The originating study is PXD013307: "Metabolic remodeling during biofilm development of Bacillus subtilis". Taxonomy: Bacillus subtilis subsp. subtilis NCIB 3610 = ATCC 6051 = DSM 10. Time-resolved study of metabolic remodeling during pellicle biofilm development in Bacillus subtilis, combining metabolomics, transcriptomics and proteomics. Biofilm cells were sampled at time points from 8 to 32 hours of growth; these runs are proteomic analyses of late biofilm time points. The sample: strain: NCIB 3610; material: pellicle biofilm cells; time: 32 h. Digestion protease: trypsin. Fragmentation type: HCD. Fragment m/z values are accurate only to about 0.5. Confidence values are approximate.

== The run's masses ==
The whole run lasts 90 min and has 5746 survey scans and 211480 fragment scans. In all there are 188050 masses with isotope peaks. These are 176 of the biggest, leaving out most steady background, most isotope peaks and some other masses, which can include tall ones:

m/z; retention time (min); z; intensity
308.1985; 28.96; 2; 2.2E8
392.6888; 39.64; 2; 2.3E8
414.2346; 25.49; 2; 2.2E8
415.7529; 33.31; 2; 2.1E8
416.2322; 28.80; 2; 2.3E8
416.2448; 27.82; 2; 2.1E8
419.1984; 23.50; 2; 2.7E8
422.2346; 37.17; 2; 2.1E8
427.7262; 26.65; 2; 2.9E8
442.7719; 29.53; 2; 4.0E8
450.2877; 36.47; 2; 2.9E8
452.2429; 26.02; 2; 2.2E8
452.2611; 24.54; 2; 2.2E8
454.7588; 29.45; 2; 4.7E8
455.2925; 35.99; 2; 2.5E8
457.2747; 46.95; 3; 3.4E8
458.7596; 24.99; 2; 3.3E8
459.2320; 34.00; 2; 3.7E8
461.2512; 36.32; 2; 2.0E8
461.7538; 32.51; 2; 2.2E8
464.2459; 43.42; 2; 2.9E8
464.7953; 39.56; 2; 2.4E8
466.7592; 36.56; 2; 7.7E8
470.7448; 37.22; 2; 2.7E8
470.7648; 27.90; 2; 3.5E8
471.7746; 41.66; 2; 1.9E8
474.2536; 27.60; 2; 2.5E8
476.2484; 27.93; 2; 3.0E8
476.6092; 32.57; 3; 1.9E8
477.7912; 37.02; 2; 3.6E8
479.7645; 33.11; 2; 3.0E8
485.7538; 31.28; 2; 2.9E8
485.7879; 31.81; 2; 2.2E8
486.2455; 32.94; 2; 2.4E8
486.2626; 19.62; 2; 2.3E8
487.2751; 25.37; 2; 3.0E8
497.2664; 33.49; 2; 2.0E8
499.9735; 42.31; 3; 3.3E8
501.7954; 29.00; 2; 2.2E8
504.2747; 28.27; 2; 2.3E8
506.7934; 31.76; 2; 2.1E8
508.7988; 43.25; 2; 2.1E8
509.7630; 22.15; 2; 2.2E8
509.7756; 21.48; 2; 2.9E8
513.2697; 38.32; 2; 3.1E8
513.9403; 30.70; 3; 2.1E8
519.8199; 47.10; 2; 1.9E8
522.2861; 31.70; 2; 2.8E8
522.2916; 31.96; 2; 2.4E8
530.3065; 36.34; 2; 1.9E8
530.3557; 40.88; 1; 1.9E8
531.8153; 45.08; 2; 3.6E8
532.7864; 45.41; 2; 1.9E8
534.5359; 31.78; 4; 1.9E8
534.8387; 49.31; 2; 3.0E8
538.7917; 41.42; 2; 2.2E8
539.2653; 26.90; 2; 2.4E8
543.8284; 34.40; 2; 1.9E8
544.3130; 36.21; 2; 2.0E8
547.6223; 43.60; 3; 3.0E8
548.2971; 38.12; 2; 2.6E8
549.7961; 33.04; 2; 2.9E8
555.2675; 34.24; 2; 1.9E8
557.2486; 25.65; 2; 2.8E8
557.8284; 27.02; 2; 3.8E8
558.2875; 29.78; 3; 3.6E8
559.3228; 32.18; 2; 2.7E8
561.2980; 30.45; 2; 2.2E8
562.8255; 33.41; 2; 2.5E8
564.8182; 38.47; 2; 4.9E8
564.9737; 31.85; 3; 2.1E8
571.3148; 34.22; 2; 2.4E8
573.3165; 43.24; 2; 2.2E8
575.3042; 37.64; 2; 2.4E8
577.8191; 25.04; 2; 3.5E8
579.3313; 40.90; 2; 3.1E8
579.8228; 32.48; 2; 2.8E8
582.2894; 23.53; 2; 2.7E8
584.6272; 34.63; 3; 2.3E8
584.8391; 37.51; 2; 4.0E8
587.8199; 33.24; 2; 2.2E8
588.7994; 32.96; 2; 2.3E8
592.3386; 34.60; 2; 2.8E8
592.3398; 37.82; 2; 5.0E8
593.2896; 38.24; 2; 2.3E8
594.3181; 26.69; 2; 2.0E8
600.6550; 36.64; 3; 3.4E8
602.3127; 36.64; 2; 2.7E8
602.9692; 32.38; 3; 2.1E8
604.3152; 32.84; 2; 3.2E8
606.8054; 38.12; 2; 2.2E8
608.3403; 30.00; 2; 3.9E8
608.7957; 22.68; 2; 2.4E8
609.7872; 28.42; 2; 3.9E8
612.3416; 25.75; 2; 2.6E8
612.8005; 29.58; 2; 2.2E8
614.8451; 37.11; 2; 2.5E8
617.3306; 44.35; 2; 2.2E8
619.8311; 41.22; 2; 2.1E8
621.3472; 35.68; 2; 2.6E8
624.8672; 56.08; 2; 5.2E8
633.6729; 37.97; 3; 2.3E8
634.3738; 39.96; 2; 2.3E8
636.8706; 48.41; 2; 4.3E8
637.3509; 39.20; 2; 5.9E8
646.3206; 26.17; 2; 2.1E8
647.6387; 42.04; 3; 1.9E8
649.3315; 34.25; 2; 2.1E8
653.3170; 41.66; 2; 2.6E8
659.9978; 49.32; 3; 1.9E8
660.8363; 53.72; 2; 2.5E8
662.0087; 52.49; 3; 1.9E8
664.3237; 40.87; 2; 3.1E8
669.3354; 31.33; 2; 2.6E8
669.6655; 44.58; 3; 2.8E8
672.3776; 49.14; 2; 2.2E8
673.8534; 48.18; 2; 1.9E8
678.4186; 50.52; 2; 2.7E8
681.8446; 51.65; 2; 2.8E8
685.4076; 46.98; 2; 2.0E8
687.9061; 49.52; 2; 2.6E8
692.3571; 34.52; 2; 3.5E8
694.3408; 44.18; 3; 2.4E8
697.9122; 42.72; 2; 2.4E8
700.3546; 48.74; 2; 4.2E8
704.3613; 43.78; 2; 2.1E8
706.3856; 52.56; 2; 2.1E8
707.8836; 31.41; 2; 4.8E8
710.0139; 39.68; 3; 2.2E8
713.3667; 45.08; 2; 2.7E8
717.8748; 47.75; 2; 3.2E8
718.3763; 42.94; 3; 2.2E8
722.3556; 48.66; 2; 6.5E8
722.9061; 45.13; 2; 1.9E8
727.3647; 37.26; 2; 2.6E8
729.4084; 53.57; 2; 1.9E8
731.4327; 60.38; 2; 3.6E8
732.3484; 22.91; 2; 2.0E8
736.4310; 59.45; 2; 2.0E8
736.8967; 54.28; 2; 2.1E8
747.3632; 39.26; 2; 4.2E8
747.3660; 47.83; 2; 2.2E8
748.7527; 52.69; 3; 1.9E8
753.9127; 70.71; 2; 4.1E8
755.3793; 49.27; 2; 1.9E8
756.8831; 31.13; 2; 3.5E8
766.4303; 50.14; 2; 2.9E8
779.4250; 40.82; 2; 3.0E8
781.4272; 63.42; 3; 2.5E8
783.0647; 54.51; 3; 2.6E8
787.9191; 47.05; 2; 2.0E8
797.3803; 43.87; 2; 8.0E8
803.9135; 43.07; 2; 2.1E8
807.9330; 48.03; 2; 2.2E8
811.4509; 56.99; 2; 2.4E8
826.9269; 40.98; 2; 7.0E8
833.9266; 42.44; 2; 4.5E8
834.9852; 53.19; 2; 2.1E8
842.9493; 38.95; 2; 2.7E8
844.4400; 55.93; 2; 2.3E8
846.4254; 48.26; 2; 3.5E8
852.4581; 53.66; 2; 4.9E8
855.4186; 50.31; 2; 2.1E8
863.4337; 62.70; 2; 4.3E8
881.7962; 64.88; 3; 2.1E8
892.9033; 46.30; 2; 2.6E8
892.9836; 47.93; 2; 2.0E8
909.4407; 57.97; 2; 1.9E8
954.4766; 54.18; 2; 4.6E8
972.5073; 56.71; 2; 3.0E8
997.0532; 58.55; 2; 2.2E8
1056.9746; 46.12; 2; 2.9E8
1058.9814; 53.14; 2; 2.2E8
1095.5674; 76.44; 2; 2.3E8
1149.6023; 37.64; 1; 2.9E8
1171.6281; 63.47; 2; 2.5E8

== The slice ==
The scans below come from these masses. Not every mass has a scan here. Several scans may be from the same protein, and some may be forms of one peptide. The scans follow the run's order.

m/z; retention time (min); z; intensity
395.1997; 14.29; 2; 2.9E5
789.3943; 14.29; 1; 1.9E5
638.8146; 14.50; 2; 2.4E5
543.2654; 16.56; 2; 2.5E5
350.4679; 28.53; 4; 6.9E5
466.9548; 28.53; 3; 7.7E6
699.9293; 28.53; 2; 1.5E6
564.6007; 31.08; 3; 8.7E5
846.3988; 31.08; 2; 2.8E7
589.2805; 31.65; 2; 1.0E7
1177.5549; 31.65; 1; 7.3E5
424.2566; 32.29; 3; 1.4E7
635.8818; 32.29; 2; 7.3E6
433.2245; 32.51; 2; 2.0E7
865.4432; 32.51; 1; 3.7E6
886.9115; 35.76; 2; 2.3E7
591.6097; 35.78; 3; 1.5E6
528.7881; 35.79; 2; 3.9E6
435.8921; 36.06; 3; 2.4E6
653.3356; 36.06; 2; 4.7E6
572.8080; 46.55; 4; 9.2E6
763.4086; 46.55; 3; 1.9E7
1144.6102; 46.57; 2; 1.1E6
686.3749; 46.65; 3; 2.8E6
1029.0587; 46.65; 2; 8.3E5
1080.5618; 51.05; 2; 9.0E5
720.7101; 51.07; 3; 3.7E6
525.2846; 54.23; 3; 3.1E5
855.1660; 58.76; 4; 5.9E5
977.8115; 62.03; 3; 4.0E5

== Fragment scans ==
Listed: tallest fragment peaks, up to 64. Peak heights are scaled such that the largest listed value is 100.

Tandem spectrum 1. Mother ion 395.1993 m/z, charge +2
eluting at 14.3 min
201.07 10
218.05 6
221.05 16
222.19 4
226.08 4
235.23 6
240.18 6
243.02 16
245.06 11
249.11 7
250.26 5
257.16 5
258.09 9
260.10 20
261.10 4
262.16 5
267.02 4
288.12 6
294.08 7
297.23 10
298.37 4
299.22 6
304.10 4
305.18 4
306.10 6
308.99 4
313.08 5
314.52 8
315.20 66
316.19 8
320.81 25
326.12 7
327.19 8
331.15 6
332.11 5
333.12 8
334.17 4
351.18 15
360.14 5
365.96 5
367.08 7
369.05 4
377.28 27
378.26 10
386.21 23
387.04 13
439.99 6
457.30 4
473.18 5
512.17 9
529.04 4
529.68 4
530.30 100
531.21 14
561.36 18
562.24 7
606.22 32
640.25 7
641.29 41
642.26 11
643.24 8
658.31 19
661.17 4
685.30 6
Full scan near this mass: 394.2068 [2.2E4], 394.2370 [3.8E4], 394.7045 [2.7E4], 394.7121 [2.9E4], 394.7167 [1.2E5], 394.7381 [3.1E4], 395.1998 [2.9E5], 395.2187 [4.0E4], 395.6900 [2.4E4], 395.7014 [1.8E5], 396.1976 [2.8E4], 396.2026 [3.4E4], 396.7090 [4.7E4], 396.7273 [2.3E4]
ID: MQGSAPAK, probability 0.99
Identified fragments: y2-NH3 201.07; y2 218.05; b2-NH3 243.02; b2 260.10; y3-H2O 297.23; y3 315.20; y5 473.18; y6 530.30; y6 isotope 531.21; y7-NH3 641.29; y7-NH3 isotope 642.26; y7 658.31

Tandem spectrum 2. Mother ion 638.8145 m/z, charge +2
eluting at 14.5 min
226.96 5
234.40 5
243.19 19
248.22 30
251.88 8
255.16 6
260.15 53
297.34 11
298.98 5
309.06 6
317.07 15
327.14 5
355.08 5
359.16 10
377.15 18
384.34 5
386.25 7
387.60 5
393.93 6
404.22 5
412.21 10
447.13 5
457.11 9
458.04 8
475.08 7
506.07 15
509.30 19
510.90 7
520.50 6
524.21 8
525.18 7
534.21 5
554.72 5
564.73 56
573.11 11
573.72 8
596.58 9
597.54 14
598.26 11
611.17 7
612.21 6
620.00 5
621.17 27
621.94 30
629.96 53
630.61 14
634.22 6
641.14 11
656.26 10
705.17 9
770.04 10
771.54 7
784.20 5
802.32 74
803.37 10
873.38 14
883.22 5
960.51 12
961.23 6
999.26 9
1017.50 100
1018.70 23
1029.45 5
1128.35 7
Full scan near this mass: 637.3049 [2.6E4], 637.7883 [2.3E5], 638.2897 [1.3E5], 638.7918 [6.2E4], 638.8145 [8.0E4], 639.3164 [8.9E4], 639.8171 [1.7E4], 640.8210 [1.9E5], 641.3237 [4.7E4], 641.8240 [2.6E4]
Compared with scan 1, this peptide measures about 487.23 Da heavier. Shared peaks include scan 1's b2. Shifted by that mass: scan 1's y2 to 705.17 (y6 here), y3 to 802.32 (y7 here), y5 to 960.51 (y9 here), y6 to 1017.50 (y10 here).
ID: MQGSAPAKEETK, probability 0.99
Identified fragments: b2-NH3 243.19; y2 248.22; b2 260.15; b3-H2O 298.98; b3 317.07; y3-H2O 359.16; y3 377.15; b4 404.22; a5 447.13; b5-H2O 457.11; b5 475.08; y4 506.07; y10++ 509.30; y11++ 573.11; parent-H2O++ 629.96; y5 634.22; y6 705.17; y7 802.32; y7 isotope 803.37; y8 873.38; b9-NH3 883.22; y9 960.51; y10 1017.50; y10 isotope 1018.70; b10 1029.45

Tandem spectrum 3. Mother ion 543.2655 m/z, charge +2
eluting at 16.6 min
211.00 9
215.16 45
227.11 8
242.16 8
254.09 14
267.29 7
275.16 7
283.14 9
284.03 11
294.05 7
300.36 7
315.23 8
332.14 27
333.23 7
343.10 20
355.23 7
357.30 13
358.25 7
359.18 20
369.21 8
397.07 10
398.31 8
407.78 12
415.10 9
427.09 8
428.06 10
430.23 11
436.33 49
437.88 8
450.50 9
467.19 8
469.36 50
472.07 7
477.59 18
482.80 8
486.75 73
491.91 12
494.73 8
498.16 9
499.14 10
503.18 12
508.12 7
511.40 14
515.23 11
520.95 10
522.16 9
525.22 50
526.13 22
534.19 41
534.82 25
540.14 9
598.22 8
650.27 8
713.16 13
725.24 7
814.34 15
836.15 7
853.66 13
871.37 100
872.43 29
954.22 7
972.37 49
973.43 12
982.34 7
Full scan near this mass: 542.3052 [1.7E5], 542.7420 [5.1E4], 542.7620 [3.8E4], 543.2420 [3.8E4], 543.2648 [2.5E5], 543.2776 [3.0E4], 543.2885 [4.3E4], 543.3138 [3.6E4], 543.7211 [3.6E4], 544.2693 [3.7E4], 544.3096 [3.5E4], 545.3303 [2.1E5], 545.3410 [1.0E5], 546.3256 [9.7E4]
ID: LTGTDEHGQK, probability 0.99
Identified fragments: b2 215.16; b3-H2O 254.09; y2 275.16; y3-NH3 315.23; y3 332.14; b4-H2O 355.23; y6++ 357.30; y7++ 407.78; y8++ 436.33; y4 469.36; y9++ 486.75; parent-H2O++ 534.19; y5 598.22; y6 713.16; y7 814.34; y8 871.37; y8 isotope 872.43; y9 972.37; y9 isotope 973.43

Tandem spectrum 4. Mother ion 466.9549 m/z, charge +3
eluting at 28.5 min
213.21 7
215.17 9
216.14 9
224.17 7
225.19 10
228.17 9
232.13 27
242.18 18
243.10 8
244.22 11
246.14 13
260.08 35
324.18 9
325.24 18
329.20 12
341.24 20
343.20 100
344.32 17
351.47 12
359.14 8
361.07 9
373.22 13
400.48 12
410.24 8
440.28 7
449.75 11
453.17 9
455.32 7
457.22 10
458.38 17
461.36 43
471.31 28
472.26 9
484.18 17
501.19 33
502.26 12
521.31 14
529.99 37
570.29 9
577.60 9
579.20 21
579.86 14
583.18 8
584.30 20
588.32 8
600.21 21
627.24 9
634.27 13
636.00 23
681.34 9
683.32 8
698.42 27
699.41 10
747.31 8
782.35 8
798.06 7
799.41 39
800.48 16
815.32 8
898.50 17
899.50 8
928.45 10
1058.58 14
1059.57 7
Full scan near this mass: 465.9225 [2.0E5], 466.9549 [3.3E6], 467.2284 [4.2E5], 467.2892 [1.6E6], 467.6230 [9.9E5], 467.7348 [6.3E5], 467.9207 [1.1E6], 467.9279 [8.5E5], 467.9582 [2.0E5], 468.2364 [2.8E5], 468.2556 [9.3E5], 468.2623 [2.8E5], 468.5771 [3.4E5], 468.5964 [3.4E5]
ID: KLVC[+57.0215]VTNLKPVK, probability 0.99
Identified fragments: b2-H2O 224.17; y2-H2O 228.17; b2 242.18; y2 246.14; b3-NH3 324.18; b3 341.24; y3 343.20; b6++ 351.47; y7++ 400.48; y8++ 449.75; y4 471.31; y4 isotope 472.26; b4-NH3 484.18; b4 501.19; b4 isotope 502.26; y9++ 529.99; b10++ 577.60; y5 584.30; y11++ 636.00; b6-H2O 683.32; y6 698.42; y6 isotope 699.41; y7-NH3 782.35; y7 799.41; y7 isotope 800.48; b7 815.32; y8 898.50; y8 isotope 899.50; b8 928.45; y9 1058.58; y9 isotope 1059.57

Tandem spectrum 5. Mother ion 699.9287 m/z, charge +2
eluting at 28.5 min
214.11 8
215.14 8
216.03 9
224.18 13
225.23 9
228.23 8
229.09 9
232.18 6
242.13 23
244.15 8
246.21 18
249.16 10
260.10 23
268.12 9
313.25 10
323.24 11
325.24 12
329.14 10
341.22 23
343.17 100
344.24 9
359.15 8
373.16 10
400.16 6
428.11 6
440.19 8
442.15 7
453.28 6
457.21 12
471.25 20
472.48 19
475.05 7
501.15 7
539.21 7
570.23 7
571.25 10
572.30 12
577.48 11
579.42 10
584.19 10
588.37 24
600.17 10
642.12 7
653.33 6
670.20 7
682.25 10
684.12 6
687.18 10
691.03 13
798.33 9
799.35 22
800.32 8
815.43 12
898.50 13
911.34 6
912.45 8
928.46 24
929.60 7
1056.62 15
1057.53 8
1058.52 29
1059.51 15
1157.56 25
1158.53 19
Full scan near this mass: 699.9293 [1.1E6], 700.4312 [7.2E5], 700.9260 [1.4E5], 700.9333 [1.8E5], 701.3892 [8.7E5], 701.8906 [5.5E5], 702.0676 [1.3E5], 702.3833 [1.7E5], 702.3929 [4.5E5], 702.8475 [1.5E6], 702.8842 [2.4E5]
Same neutral mass as scan 4, at another charge and at about the same time. Shared peaks include that scan's b10++, y2, y3, y4, y7, y7++, y8 and y9.
ID: KLVC[+57.0215]VTNLKPVK, probability 0.99
Identified fragments: a2 214.11; b2-H2O 224.18; y2-NH3 229.09; b2 242.13; y2 246.21; a3 313.25; b3-H2O 323.24; y3-H2O 325.24; b3 341.22; y3 343.17; y7++ 400.16; y4-H2O 453.28; y4 471.25; b4 501.15; y10-H2O++ 570.23; a5 572.30; b10++ 577.48; y10++ 579.42; b5 600.17; parent-H2O++ 691.03; b7-NH3 798.33; y7 799.35; y7 isotope 800.32; b7 815.43; y8 898.50; b8-NH3 911.34; b8 928.46; b8 isotope 929.60; b9 1056.62; b9 isotope 1057.53; y9 1058.52; y9 isotope 1059.51; y10 1157.56; y10 isotope 1158.53

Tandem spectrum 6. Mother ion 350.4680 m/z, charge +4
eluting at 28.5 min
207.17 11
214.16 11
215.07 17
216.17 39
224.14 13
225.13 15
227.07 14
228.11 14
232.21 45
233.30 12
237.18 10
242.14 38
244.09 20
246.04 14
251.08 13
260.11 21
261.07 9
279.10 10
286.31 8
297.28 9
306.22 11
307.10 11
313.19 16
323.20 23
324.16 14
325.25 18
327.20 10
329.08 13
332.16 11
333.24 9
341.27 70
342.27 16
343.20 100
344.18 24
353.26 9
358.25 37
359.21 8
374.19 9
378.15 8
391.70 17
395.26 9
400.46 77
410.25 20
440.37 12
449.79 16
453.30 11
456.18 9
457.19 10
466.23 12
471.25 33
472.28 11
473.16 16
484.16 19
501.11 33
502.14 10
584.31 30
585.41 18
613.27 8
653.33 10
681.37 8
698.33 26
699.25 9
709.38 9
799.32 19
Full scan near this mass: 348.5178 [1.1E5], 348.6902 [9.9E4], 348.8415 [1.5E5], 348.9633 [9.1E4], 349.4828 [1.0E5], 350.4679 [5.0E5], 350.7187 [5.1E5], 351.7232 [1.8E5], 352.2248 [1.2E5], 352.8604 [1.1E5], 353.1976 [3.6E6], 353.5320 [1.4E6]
The same neutral mass as scan 4, in a different charge state and at about the same time. Shared peaks include that scan's y2, y3, y4, y5, y6, y7, y7++ and y8++.
ID: KLVC[+57.0215]VTNLKPVK, probability 0.99
Identified fragments: b2-H2O 224.14; b2 242.14; y2 246.04; b4++ 251.08; a3 313.19; b3-H2O 323.20; b3 341.27; y3 343.20; y7++ 400.46; y8++ 449.79; y4 471.25; y4 isotope 472.28; b4-NH3 484.16; b4 501.11; b4 isotope 502.14; y5 584.31; y6 698.33; y6 isotope 699.25; y7 799.32

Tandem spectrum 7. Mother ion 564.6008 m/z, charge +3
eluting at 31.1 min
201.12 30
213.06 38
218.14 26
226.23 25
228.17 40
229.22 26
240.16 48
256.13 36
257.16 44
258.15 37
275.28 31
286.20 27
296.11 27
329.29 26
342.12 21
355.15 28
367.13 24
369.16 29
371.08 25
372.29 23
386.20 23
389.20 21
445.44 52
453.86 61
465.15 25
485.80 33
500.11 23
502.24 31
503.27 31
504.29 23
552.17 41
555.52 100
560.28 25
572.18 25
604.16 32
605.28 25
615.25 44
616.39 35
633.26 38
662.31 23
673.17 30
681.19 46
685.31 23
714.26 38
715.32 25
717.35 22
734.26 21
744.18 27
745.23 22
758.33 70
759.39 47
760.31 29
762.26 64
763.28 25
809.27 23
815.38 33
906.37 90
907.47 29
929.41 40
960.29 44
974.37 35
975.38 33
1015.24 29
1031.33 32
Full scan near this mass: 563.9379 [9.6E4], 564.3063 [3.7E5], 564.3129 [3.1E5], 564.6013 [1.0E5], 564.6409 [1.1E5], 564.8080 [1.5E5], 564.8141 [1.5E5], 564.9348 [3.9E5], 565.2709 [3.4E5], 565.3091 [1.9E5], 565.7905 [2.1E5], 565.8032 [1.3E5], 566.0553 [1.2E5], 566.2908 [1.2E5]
ID: AEQENITPQEYVDR, probability 0.99
Identified fragments: b2 201.12; y3-H2O 371.08; y3 389.20; y7++ 453.86; y4 552.17; b5 572.18; y5 681.19; b6 685.31; y6 809.27; y7 906.37; y7 isotope 907.47

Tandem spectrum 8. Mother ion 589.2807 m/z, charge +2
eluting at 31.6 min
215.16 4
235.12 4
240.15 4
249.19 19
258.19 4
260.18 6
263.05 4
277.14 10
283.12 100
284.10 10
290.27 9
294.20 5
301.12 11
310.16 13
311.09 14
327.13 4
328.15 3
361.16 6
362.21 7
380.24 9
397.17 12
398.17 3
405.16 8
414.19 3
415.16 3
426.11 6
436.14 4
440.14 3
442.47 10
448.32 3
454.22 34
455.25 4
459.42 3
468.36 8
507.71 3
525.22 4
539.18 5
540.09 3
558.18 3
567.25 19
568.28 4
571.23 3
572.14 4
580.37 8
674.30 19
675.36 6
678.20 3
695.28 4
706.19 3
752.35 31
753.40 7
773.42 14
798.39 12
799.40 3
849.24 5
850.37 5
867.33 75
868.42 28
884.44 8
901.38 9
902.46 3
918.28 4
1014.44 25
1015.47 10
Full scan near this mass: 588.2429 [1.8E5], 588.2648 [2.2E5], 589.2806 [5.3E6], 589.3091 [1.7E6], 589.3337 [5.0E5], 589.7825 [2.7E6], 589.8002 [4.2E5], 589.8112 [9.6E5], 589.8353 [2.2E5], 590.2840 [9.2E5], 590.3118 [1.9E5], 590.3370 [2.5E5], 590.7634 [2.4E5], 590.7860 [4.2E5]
ID: YFDGQIGSYK, probability 0.99
Identified fragments: a2 283.12; y2 310.16; b2 311.09; y3-NH3 380.24; y3 397.17; b3 426.11; y4-H2O 436.14; y4 454.22; y9++ 507.71; y5 567.25; y5 isotope 568.28; parent-H2O++ 580.37; y6 695.28; b6-H2O 706.19; y7 752.35; y8 867.33; y9 1014.44; y9 isotope 1015.47

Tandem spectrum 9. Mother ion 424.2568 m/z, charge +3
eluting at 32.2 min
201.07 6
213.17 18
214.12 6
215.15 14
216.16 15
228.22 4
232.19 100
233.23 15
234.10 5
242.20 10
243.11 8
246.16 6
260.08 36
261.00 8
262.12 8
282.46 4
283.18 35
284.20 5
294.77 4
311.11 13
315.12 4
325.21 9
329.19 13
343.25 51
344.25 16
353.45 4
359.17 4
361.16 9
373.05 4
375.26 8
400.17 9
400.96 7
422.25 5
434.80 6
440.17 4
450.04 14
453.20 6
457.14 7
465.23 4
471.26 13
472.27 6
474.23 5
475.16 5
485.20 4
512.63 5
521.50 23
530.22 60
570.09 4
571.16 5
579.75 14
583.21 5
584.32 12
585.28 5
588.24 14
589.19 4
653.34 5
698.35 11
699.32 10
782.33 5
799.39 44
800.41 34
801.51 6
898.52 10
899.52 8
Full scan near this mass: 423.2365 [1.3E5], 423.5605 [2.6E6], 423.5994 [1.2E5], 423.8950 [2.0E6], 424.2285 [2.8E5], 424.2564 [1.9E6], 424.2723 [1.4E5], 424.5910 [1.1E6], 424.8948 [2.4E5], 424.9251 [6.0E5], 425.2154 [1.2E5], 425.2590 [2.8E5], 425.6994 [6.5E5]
Against scan 5, the neutral mass is about 128.09 Da lighter. Recurring here: scan 5's y2, y3, y4, y7, y7++, y8 and y10++. Shifted by that mass: that scan's b3 to 213.17 (b2 here), b4 to 373.05 (b3 here).
ID: LVC[+57.0215]VTNLKPVK, probability 0.99
Identified fragments: b2 213.17; y2 246.16; y3-H2O 325.21; y3 343.25; b3 373.05; y7++ 400.17; y8++ 450.04; y4 471.26; y9++ 530.22; y10++ 579.75; y5 584.32; y5 isotope 585.28; y6 698.35; y7 799.39; y8 898.52

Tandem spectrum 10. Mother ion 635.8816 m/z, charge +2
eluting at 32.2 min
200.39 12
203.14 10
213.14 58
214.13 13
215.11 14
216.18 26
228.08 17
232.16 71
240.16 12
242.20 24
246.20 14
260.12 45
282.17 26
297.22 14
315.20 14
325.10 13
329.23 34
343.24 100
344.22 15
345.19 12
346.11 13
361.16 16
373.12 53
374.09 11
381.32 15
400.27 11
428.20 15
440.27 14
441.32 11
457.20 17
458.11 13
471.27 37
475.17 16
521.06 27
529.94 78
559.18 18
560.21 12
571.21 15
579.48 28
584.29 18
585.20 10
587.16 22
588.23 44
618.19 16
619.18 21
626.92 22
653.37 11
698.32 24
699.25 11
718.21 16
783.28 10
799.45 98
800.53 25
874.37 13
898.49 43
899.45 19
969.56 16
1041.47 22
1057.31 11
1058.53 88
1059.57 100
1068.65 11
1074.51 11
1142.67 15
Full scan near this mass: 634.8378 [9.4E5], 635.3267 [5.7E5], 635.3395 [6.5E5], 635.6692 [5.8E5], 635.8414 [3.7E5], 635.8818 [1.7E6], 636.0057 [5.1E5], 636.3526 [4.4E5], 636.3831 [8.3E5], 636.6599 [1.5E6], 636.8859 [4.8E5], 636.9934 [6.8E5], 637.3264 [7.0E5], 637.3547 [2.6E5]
Same neutral mass as scan 9, at another charge and at about the same time. Shared peaks include scan 9's y4, y5, y6, y7, y7++, y8, y9++ and y10++.
ID: LVC[+57.0215]VTNLKPVK, probability 0.99
Identified fragments: b2 213.14; y2-H2O 228.08; y2 246.20; y3-H2O 325.10; y3 343.24; b3 373.12; b3 isotope 374.09; y7++ 400.27; y4 471.27; y9++ 529.94; y10++ 579.48; y5 584.29; parent-H2O++ 626.92; y6 698.32; y6 isotope 699.25; b7-NH3 783.28; y7 799.45; y7 isotope 800.53; y8 898.49; y8 isotope 899.45; y9-NH3 1041.47; y9 1058.53

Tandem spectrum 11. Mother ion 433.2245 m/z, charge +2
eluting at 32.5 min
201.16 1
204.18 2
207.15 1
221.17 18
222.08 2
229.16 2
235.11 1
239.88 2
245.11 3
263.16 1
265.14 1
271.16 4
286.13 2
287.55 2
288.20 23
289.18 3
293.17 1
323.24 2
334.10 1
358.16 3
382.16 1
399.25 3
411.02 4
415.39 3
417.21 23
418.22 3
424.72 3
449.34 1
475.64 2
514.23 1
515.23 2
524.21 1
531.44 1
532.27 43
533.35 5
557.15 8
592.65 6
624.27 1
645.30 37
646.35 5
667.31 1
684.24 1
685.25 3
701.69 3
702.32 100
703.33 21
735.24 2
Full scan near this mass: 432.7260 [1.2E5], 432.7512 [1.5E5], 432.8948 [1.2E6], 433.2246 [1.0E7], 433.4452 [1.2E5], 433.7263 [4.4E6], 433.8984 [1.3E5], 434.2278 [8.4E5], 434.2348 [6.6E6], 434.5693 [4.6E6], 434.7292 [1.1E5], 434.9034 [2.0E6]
ID: YGLDELR, probability 0.99
Identified fragments: b2 221.17; y2-NH3 271.16; y2 288.20; y3-H2O 399.25; y3 417.21; y3 isotope 418.22; y4-NH3 515.23; y4 532.27; y4 isotope 533.35; y5 645.30; y5 isotope 646.35; y6-NH3 685.25; y6 702.32; y6 isotope 703.33

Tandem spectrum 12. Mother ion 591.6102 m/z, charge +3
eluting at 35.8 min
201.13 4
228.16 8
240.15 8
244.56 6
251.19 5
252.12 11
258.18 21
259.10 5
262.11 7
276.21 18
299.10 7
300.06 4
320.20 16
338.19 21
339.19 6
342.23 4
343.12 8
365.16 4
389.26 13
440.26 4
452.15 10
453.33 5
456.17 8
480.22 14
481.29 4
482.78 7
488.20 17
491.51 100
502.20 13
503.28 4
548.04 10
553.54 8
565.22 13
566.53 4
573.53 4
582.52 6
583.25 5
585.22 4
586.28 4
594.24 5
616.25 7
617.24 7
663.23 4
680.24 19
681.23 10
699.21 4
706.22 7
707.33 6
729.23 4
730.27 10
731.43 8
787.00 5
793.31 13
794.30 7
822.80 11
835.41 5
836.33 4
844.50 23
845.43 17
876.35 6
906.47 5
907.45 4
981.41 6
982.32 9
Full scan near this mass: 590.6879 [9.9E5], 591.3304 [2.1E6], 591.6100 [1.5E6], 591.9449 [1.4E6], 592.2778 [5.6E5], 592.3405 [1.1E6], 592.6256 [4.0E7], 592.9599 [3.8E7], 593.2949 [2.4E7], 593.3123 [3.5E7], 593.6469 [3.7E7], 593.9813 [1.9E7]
ID: YYEENPTFIQPESR, probability 0.90
Identified fragments: y2 262.11; a2 299.10; b3 456.17; y8-H2O++ 480.22; y4 488.20; b4 585.22; y5 616.25; b5 699.21; y7 876.35

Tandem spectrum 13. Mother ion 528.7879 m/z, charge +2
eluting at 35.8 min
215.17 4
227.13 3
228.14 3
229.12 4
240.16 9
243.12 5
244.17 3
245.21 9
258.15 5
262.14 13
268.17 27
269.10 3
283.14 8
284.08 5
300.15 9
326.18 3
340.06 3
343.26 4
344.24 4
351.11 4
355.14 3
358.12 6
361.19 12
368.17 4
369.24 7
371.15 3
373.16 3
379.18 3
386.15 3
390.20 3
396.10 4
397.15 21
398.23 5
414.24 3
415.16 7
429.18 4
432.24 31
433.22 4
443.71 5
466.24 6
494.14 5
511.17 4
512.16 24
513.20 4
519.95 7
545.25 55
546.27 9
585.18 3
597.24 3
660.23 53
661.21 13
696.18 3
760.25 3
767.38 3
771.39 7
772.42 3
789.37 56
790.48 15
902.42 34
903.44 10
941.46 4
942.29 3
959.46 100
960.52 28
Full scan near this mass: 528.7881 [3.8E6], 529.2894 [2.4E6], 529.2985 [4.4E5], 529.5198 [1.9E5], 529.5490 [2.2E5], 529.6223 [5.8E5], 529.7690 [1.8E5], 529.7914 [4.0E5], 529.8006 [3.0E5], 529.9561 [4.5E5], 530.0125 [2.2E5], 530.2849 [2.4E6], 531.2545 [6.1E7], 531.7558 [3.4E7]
ID: PGLEDLAVSR, probability 0.99
Identified fragments: a3 240.16; y2 262.14; b3 268.17; y3-H2O 343.26; y3-NH3 344.24; y3 361.19; a4 369.24; b4-H2O 379.18; b4 397.15; b4 isotope 398.23; y4-H2O 414.24; y4-NH3 415.16; y4 432.24; y4 isotope 433.22; b5-H2O 494.14; b5 512.16; b5 isotope 513.20; y5 545.25; y5 isotope 546.27; a6 597.24; y6 660.23; y6 isotope 661.21; a8 767.38; y7-H2O 771.39; y7 789.37; y7 isotope 790.48; y8 902.42; y8 isotope 903.44; y9-H2O 941.46; y9-H2O isotope 942.29; y9 959.46; y9 isotope 960.52

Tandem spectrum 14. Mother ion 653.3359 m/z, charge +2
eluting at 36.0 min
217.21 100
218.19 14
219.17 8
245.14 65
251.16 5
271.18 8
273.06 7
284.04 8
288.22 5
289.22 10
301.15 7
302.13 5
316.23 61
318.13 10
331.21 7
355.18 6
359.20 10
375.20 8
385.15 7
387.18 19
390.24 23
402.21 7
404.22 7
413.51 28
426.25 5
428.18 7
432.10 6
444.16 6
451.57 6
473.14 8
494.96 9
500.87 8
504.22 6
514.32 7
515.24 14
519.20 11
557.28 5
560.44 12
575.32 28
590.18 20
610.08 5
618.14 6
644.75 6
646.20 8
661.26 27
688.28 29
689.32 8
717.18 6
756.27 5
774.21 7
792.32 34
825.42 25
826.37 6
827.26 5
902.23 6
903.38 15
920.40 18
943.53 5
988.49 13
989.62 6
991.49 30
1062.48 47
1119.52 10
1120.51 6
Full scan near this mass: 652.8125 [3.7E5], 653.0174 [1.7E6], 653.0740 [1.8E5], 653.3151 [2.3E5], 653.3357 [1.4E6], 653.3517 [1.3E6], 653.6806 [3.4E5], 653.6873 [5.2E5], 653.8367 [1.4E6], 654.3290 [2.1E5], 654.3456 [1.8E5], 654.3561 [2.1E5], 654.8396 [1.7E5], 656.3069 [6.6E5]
ID: SVMYHLAESLR, probability 0.99
Identified fragments: y2-NH3 271.18; y2 288.22; b3 318.13; y3 375.20; y7++ 413.51; y8++ 494.96; y4 504.22; y5-H2O 557.28; y9++ 560.44; y5 575.32; b5 618.14; y6 688.28; y6 isotope 689.32; y7 825.42; y7 isotope 826.37; a8 903.38; y8 988.49; y8 isotope 989.62; y9 1119.52; y9 isotope 1120.51

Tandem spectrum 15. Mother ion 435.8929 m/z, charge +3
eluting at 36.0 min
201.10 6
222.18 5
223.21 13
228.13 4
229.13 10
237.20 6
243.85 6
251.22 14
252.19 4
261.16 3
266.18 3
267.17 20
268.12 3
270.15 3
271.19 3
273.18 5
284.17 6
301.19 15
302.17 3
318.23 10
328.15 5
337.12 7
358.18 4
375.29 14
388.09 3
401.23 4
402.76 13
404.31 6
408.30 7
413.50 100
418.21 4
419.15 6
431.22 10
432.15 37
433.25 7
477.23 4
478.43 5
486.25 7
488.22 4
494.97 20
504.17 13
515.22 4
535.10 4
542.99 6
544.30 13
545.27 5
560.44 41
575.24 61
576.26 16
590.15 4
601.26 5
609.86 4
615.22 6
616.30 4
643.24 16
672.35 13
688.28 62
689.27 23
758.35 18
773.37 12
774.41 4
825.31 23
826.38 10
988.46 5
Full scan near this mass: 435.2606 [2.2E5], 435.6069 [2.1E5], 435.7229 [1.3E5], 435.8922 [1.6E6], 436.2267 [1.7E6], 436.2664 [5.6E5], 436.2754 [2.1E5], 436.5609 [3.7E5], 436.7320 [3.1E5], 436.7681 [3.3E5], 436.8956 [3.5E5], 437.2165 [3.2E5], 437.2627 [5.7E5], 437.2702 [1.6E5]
The same neutral mass as scan 14, at another charge and at about the same time. Recurring here: that scan's y4, y5, y6, y7, y7++, y8, y8++ and y9++.
ID: SVMYHLAESLR, probability 0.99
Identified fragments: b3 318.23; y3 375.29; y7++ 413.50; y8++ 494.97; y4 504.17; y9++ 560.44; y5 575.24; y5 isotope 576.26; y10++ 609.86; y6 688.28; y6 isotope 689.27; y7 825.31; y7 isotope 826.38; y8 988.46

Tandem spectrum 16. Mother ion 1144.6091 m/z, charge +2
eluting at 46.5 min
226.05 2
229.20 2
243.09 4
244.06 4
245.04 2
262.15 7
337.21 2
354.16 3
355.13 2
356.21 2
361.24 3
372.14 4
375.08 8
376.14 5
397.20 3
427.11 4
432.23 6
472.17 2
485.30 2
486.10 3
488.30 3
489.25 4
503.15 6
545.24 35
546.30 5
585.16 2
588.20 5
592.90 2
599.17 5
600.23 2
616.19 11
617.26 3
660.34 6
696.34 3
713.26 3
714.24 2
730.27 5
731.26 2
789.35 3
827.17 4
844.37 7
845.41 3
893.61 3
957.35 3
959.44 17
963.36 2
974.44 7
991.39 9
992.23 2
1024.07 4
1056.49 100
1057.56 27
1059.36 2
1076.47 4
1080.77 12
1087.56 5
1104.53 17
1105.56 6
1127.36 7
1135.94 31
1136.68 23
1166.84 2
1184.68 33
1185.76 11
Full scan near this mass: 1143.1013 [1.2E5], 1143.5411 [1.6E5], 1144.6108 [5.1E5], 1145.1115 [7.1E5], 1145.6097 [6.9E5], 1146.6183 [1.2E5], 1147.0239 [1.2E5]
Compared with scan 13, the neutral mass is about 1231.64 Da heavier. The peaks in common include that scan's y2, y3, y4, y5, y6, y7 and y9.
ID: KNEMINNFIKPGLEDLAVSR, probability 0.99
Identified fragments: b2-NH3 226.05; b2 243.09; y2-H2O 244.06; y2 262.15; b3-H2O 354.16; y3 361.24; b3 372.14; y4 432.23; b4-NH3 486.10; b4 503.15; y5 545.24; y5 isotope 546.30; a5 588.20; y11++ 592.90; b5-NH3 599.17; b5-NH3 isotope 600.23; b5 616.19; b5 isotope 617.26; y6 660.34; b6-NH3 713.26; b6-NH3 isotope 714.24; b6 730.27; b6 isotope 731.26; y7 789.35; b7 844.37; b7 isotope 845.41; y9 959.44; a8 963.36; b8-NH3 974.44; b8 991.39; b8 isotope 992.23; y10 1056.49; y10 isotope 1057.56; a9 1076.47; y19++ 1080.77; b9-NH3 1087.56; b9 1104.53; b9 isotope 1105.56; parent-H2O++ 1135.94; y11 1184.68; y11 isotope 1185.76

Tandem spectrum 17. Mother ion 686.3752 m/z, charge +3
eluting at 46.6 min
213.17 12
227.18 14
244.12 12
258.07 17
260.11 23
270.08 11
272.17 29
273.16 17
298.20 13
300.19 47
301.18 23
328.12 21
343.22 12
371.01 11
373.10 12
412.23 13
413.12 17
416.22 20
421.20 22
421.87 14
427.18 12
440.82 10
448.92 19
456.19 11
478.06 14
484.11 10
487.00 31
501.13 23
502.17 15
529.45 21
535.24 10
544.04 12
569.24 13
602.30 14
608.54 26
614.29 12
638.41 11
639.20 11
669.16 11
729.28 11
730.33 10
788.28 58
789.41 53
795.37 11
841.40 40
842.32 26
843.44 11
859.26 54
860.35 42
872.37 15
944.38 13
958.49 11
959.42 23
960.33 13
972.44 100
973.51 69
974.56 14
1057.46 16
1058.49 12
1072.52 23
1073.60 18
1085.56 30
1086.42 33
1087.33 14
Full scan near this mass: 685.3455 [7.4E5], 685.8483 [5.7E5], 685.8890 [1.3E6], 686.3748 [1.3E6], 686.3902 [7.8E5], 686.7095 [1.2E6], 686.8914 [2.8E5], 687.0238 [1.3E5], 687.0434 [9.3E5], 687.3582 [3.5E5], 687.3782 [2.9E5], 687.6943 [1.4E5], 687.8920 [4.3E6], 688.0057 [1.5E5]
ID: LRGELSQGMILAGEADGVLK, probability 0.99
Identified fragments: y2 260.11; b2 270.08; y4 416.22; b8++ 421.20; b4 456.19; y10++ 487.00; b5 569.24; y6 602.30; y8 788.28; b8 841.40; y9 859.26; y11 or b10 1085.56

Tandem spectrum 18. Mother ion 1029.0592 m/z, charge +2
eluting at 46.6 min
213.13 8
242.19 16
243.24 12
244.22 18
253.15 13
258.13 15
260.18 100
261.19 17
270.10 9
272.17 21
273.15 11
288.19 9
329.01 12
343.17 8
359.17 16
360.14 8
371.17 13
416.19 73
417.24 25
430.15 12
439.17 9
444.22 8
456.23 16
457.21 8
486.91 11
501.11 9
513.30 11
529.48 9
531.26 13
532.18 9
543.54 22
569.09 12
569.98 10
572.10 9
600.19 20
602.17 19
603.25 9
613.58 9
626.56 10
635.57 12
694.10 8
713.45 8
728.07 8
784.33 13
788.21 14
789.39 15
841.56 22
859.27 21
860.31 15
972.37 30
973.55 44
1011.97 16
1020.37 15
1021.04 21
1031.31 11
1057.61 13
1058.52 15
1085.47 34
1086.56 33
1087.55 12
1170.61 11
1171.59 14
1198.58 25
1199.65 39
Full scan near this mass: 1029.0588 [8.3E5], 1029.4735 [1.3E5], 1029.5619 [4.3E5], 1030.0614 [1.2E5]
Same neutral mass as scan 17, in a different charge state and at about the same time. Shared peaks include that scan's b4, b5, y2, y4, y6, y8, y9 and y10++.
ID: LRGELSQGMILAGEADGVLK, probability 0.99
Identified fragments: a2 or y2-H2O 242.19; b2-NH3 253.15; y2 260.18; b2 270.10; y3 359.17; y4 416.19; y4 isotope 417.24; b4-NH3 439.17; b4 456.23; y10++ 486.91; y5-H2O 513.30; y5 531.26; b5 569.09; y6 602.17; y6 isotope 603.25; y7-H2O 713.45; b7 784.33; y8 788.21; y9 859.27; y9 isotope 860.31; y10 or b9 972.37; y11 or b10 1085.47; b11 1198.58

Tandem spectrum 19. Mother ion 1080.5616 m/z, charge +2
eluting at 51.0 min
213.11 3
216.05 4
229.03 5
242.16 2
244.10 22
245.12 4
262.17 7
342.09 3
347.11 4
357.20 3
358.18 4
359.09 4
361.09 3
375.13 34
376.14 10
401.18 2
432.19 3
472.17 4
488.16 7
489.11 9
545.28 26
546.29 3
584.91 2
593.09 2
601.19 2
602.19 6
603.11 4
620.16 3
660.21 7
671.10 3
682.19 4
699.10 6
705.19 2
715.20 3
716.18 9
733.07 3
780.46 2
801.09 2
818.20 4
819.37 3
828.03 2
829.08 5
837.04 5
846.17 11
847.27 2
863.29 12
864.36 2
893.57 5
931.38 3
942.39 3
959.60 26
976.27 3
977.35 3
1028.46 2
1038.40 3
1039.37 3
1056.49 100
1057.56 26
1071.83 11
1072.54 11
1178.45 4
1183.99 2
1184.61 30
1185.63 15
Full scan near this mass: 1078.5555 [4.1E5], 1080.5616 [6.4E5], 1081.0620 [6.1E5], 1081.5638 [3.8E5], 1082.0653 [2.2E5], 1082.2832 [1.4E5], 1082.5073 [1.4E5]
Against scan 16, the neutral mass is about 128.09 Da lighter. Recurring here: scan 16's y2, y3, y4, y5, y6, y9, y10 and y11. Moved by the same mass: that scan's b4 to 375.13 (b3 here), b5 to 488.16 (b4 here), b6 to 602.19 (b5 here), b7 to 716.18 (b6 here), b8 to 863.29 (b7 here).
ID: NEMINNFIKPGLEDLAVSR, probability 0.99
Identified fragments: a2 216.05; b2 or y2-H2O 244.10; y2 262.17; a3 347.11; b3-H2O 357.20; b3-NH3 358.18; y3 361.09; b3 375.13; b3 isotope 376.14; y4 432.19; b4 488.16; y5 545.28; y5 isotope 546.29; b5 602.19; y6 660.21; b6 716.18; y15++ 837.04; b7-NH3 846.17; b7-NH3 isotope 847.27; b7 863.29; b7 isotope 864.36; y16++ 893.57; y9-NH3 942.39; y9 959.60; y10 1056.49; y10 isotope 1057.56; parent-H2O++ 1071.83; parent-NH3++ 1072.54; y11 1184.61; y11 isotope 1185.63

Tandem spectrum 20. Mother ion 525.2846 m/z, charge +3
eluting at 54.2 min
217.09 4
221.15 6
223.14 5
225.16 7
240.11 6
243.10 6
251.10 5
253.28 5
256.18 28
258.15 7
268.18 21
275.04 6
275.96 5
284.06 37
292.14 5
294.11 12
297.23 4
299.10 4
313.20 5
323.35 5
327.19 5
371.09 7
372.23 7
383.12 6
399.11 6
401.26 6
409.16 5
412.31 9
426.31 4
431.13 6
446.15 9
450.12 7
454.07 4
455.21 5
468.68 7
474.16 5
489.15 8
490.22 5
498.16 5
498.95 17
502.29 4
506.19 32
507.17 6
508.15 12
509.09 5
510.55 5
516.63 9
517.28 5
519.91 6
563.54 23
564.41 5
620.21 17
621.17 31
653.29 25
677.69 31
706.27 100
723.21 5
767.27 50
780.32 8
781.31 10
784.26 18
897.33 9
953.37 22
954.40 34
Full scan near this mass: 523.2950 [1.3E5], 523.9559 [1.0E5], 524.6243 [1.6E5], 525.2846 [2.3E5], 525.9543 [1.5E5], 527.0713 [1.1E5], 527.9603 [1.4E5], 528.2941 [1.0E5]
ID: YGLDELRYYLLR, probability 0.95
Identified fragments: b2 221.15; y3 401.26; y7++ 498.95; b8++ 506.19; y8++ 563.54; y9++ 621.17; y10++ 677.69; y11++ 706.27

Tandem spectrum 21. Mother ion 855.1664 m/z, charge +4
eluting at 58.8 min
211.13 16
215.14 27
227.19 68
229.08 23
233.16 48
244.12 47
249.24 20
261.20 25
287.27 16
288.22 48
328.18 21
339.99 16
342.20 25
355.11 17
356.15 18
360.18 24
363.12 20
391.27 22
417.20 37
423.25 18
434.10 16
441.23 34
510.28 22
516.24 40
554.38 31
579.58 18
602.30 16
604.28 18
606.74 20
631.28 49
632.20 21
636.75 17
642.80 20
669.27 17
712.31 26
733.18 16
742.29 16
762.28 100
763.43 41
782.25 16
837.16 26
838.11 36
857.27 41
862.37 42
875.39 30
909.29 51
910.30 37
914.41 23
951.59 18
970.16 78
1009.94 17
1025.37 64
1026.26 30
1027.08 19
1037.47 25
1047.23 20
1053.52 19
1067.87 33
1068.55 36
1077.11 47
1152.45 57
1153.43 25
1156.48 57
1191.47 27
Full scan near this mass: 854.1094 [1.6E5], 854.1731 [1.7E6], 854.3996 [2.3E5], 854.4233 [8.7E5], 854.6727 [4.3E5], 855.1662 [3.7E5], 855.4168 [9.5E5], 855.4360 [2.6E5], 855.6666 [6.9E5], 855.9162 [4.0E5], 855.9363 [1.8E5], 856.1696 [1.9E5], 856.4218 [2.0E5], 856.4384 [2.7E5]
ID: EETKEEEPQEVDRLPEITIDQFMDVELR, probability 0.99
Identified fragments: y2 288.22; b3 360.18; y3 417.20; y4 516.24; y5 631.28; y5 isotope 632.20; y6 762.28; y6 isotope 763.43; b21+++ 837.16; b7-H2O or b14++ 857.27; b7 875.39; y7 909.29; y7 isotope 910.30; b16++ 970.16; y8 1037.47; b18++ 1077.11; y9 1152.45; y9 isotope 1153.43; b20++ 1191.47

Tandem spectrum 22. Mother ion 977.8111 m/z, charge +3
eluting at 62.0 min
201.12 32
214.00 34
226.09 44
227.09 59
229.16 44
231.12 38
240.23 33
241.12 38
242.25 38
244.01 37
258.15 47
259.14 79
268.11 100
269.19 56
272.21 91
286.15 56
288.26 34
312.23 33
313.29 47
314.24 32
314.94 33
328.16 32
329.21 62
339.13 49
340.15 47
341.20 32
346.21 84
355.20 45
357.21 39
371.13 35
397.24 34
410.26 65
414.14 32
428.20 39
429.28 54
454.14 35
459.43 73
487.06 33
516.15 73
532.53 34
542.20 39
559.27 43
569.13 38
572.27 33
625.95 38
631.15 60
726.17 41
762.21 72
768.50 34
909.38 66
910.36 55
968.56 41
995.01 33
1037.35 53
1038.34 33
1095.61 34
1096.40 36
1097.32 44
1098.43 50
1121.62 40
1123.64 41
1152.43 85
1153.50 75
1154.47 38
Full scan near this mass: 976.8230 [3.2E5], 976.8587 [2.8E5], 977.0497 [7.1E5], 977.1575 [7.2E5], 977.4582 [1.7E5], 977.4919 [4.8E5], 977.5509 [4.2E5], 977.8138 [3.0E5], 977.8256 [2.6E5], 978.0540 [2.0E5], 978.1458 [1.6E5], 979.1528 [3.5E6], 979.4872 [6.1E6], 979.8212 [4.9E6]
ID: EEEPQEVDRLPEITIDQFMDVELR at M+1, probability 0.85
Identified fragments: y4 516.15; y5 631.15; b12++ 726.17; y6 762.21; y7 909.38; y8 1037.35; y8 isotope 1038.34; y9 1152.43; y9 isotope 1153.50

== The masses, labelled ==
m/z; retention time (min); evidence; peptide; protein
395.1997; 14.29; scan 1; MQGSAPAK; metG
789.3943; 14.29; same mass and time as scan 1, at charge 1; MQGSAPAK; metG
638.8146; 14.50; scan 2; MQGSAPAKEETK; metG
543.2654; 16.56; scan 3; LTGTDEHGQK; metG
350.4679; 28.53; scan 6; KLVC[+57.0215]VTNLKPVK; metG
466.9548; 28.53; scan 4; KLVC[+57.0215]VTNLKPVK; metG
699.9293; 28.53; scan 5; KLVC[+57.0215]VTNLKPVK; metG
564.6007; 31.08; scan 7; AEQENITPQEYVDR; metG
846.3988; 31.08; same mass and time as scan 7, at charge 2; AEQENITPQEYVDR; metG
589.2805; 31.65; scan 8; YFDGQIGSYK; metG
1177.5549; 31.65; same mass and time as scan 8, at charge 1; YFDGQIGSYK; metG
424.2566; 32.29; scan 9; LVC[+57.0215]VTNLKPVK; metG
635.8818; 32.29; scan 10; LVC[+57.0215]VTNLKPVK; metG
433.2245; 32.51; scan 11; YGLDELR; metG
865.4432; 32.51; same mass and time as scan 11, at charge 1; YGLDELR; metG
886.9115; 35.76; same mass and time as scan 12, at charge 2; YYEENPTFIQPESR; metG
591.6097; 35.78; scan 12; YYEENPTFIQPESR; metG
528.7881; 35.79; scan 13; PGLEDLAVSR; metG
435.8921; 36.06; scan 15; SVMYHLAESLR; metG
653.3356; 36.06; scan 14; SVMYHLAESLR; metG
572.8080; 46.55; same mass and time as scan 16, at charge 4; KNEMINNFIKPGLEDLAVSR; metG
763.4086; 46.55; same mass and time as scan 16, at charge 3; KNEMINNFIKPGLEDLAVSR; metG
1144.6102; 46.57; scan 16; KNEMINNFIKPGLEDLAVSR; metG
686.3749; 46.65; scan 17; LRGELSQGMILAGEADGVLK; metG
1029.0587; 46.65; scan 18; LRGELSQGMILAGEADGVLK; metG
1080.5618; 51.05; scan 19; NEMINNFIKPGLEDLAVSR; metG
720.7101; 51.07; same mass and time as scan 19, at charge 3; NEMINNFIKPGLEDLAVSR; metG
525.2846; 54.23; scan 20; YGLDELRYYLLR; metG
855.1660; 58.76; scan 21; EETKEEEPQEVDRLPEITIDQFMDVELR; metG
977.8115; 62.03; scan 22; EEEPQEVDRLPEITIDQFMDVELR at M+1; metG

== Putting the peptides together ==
- Scans 1, 2, 3, 4, 5, 6, 7, 8, 9, 10, 11, 12, 13, 14, 15, 16, 17, 18, 19, 20, 21 and 22: 17 peptides of Methionine--tRNA ligase (metG, P37465). These scans cover residues 49-58, 63-76, 187-220, 329-340, 381-390, 458-468, 536-571 and 618-649 of its 664 residues.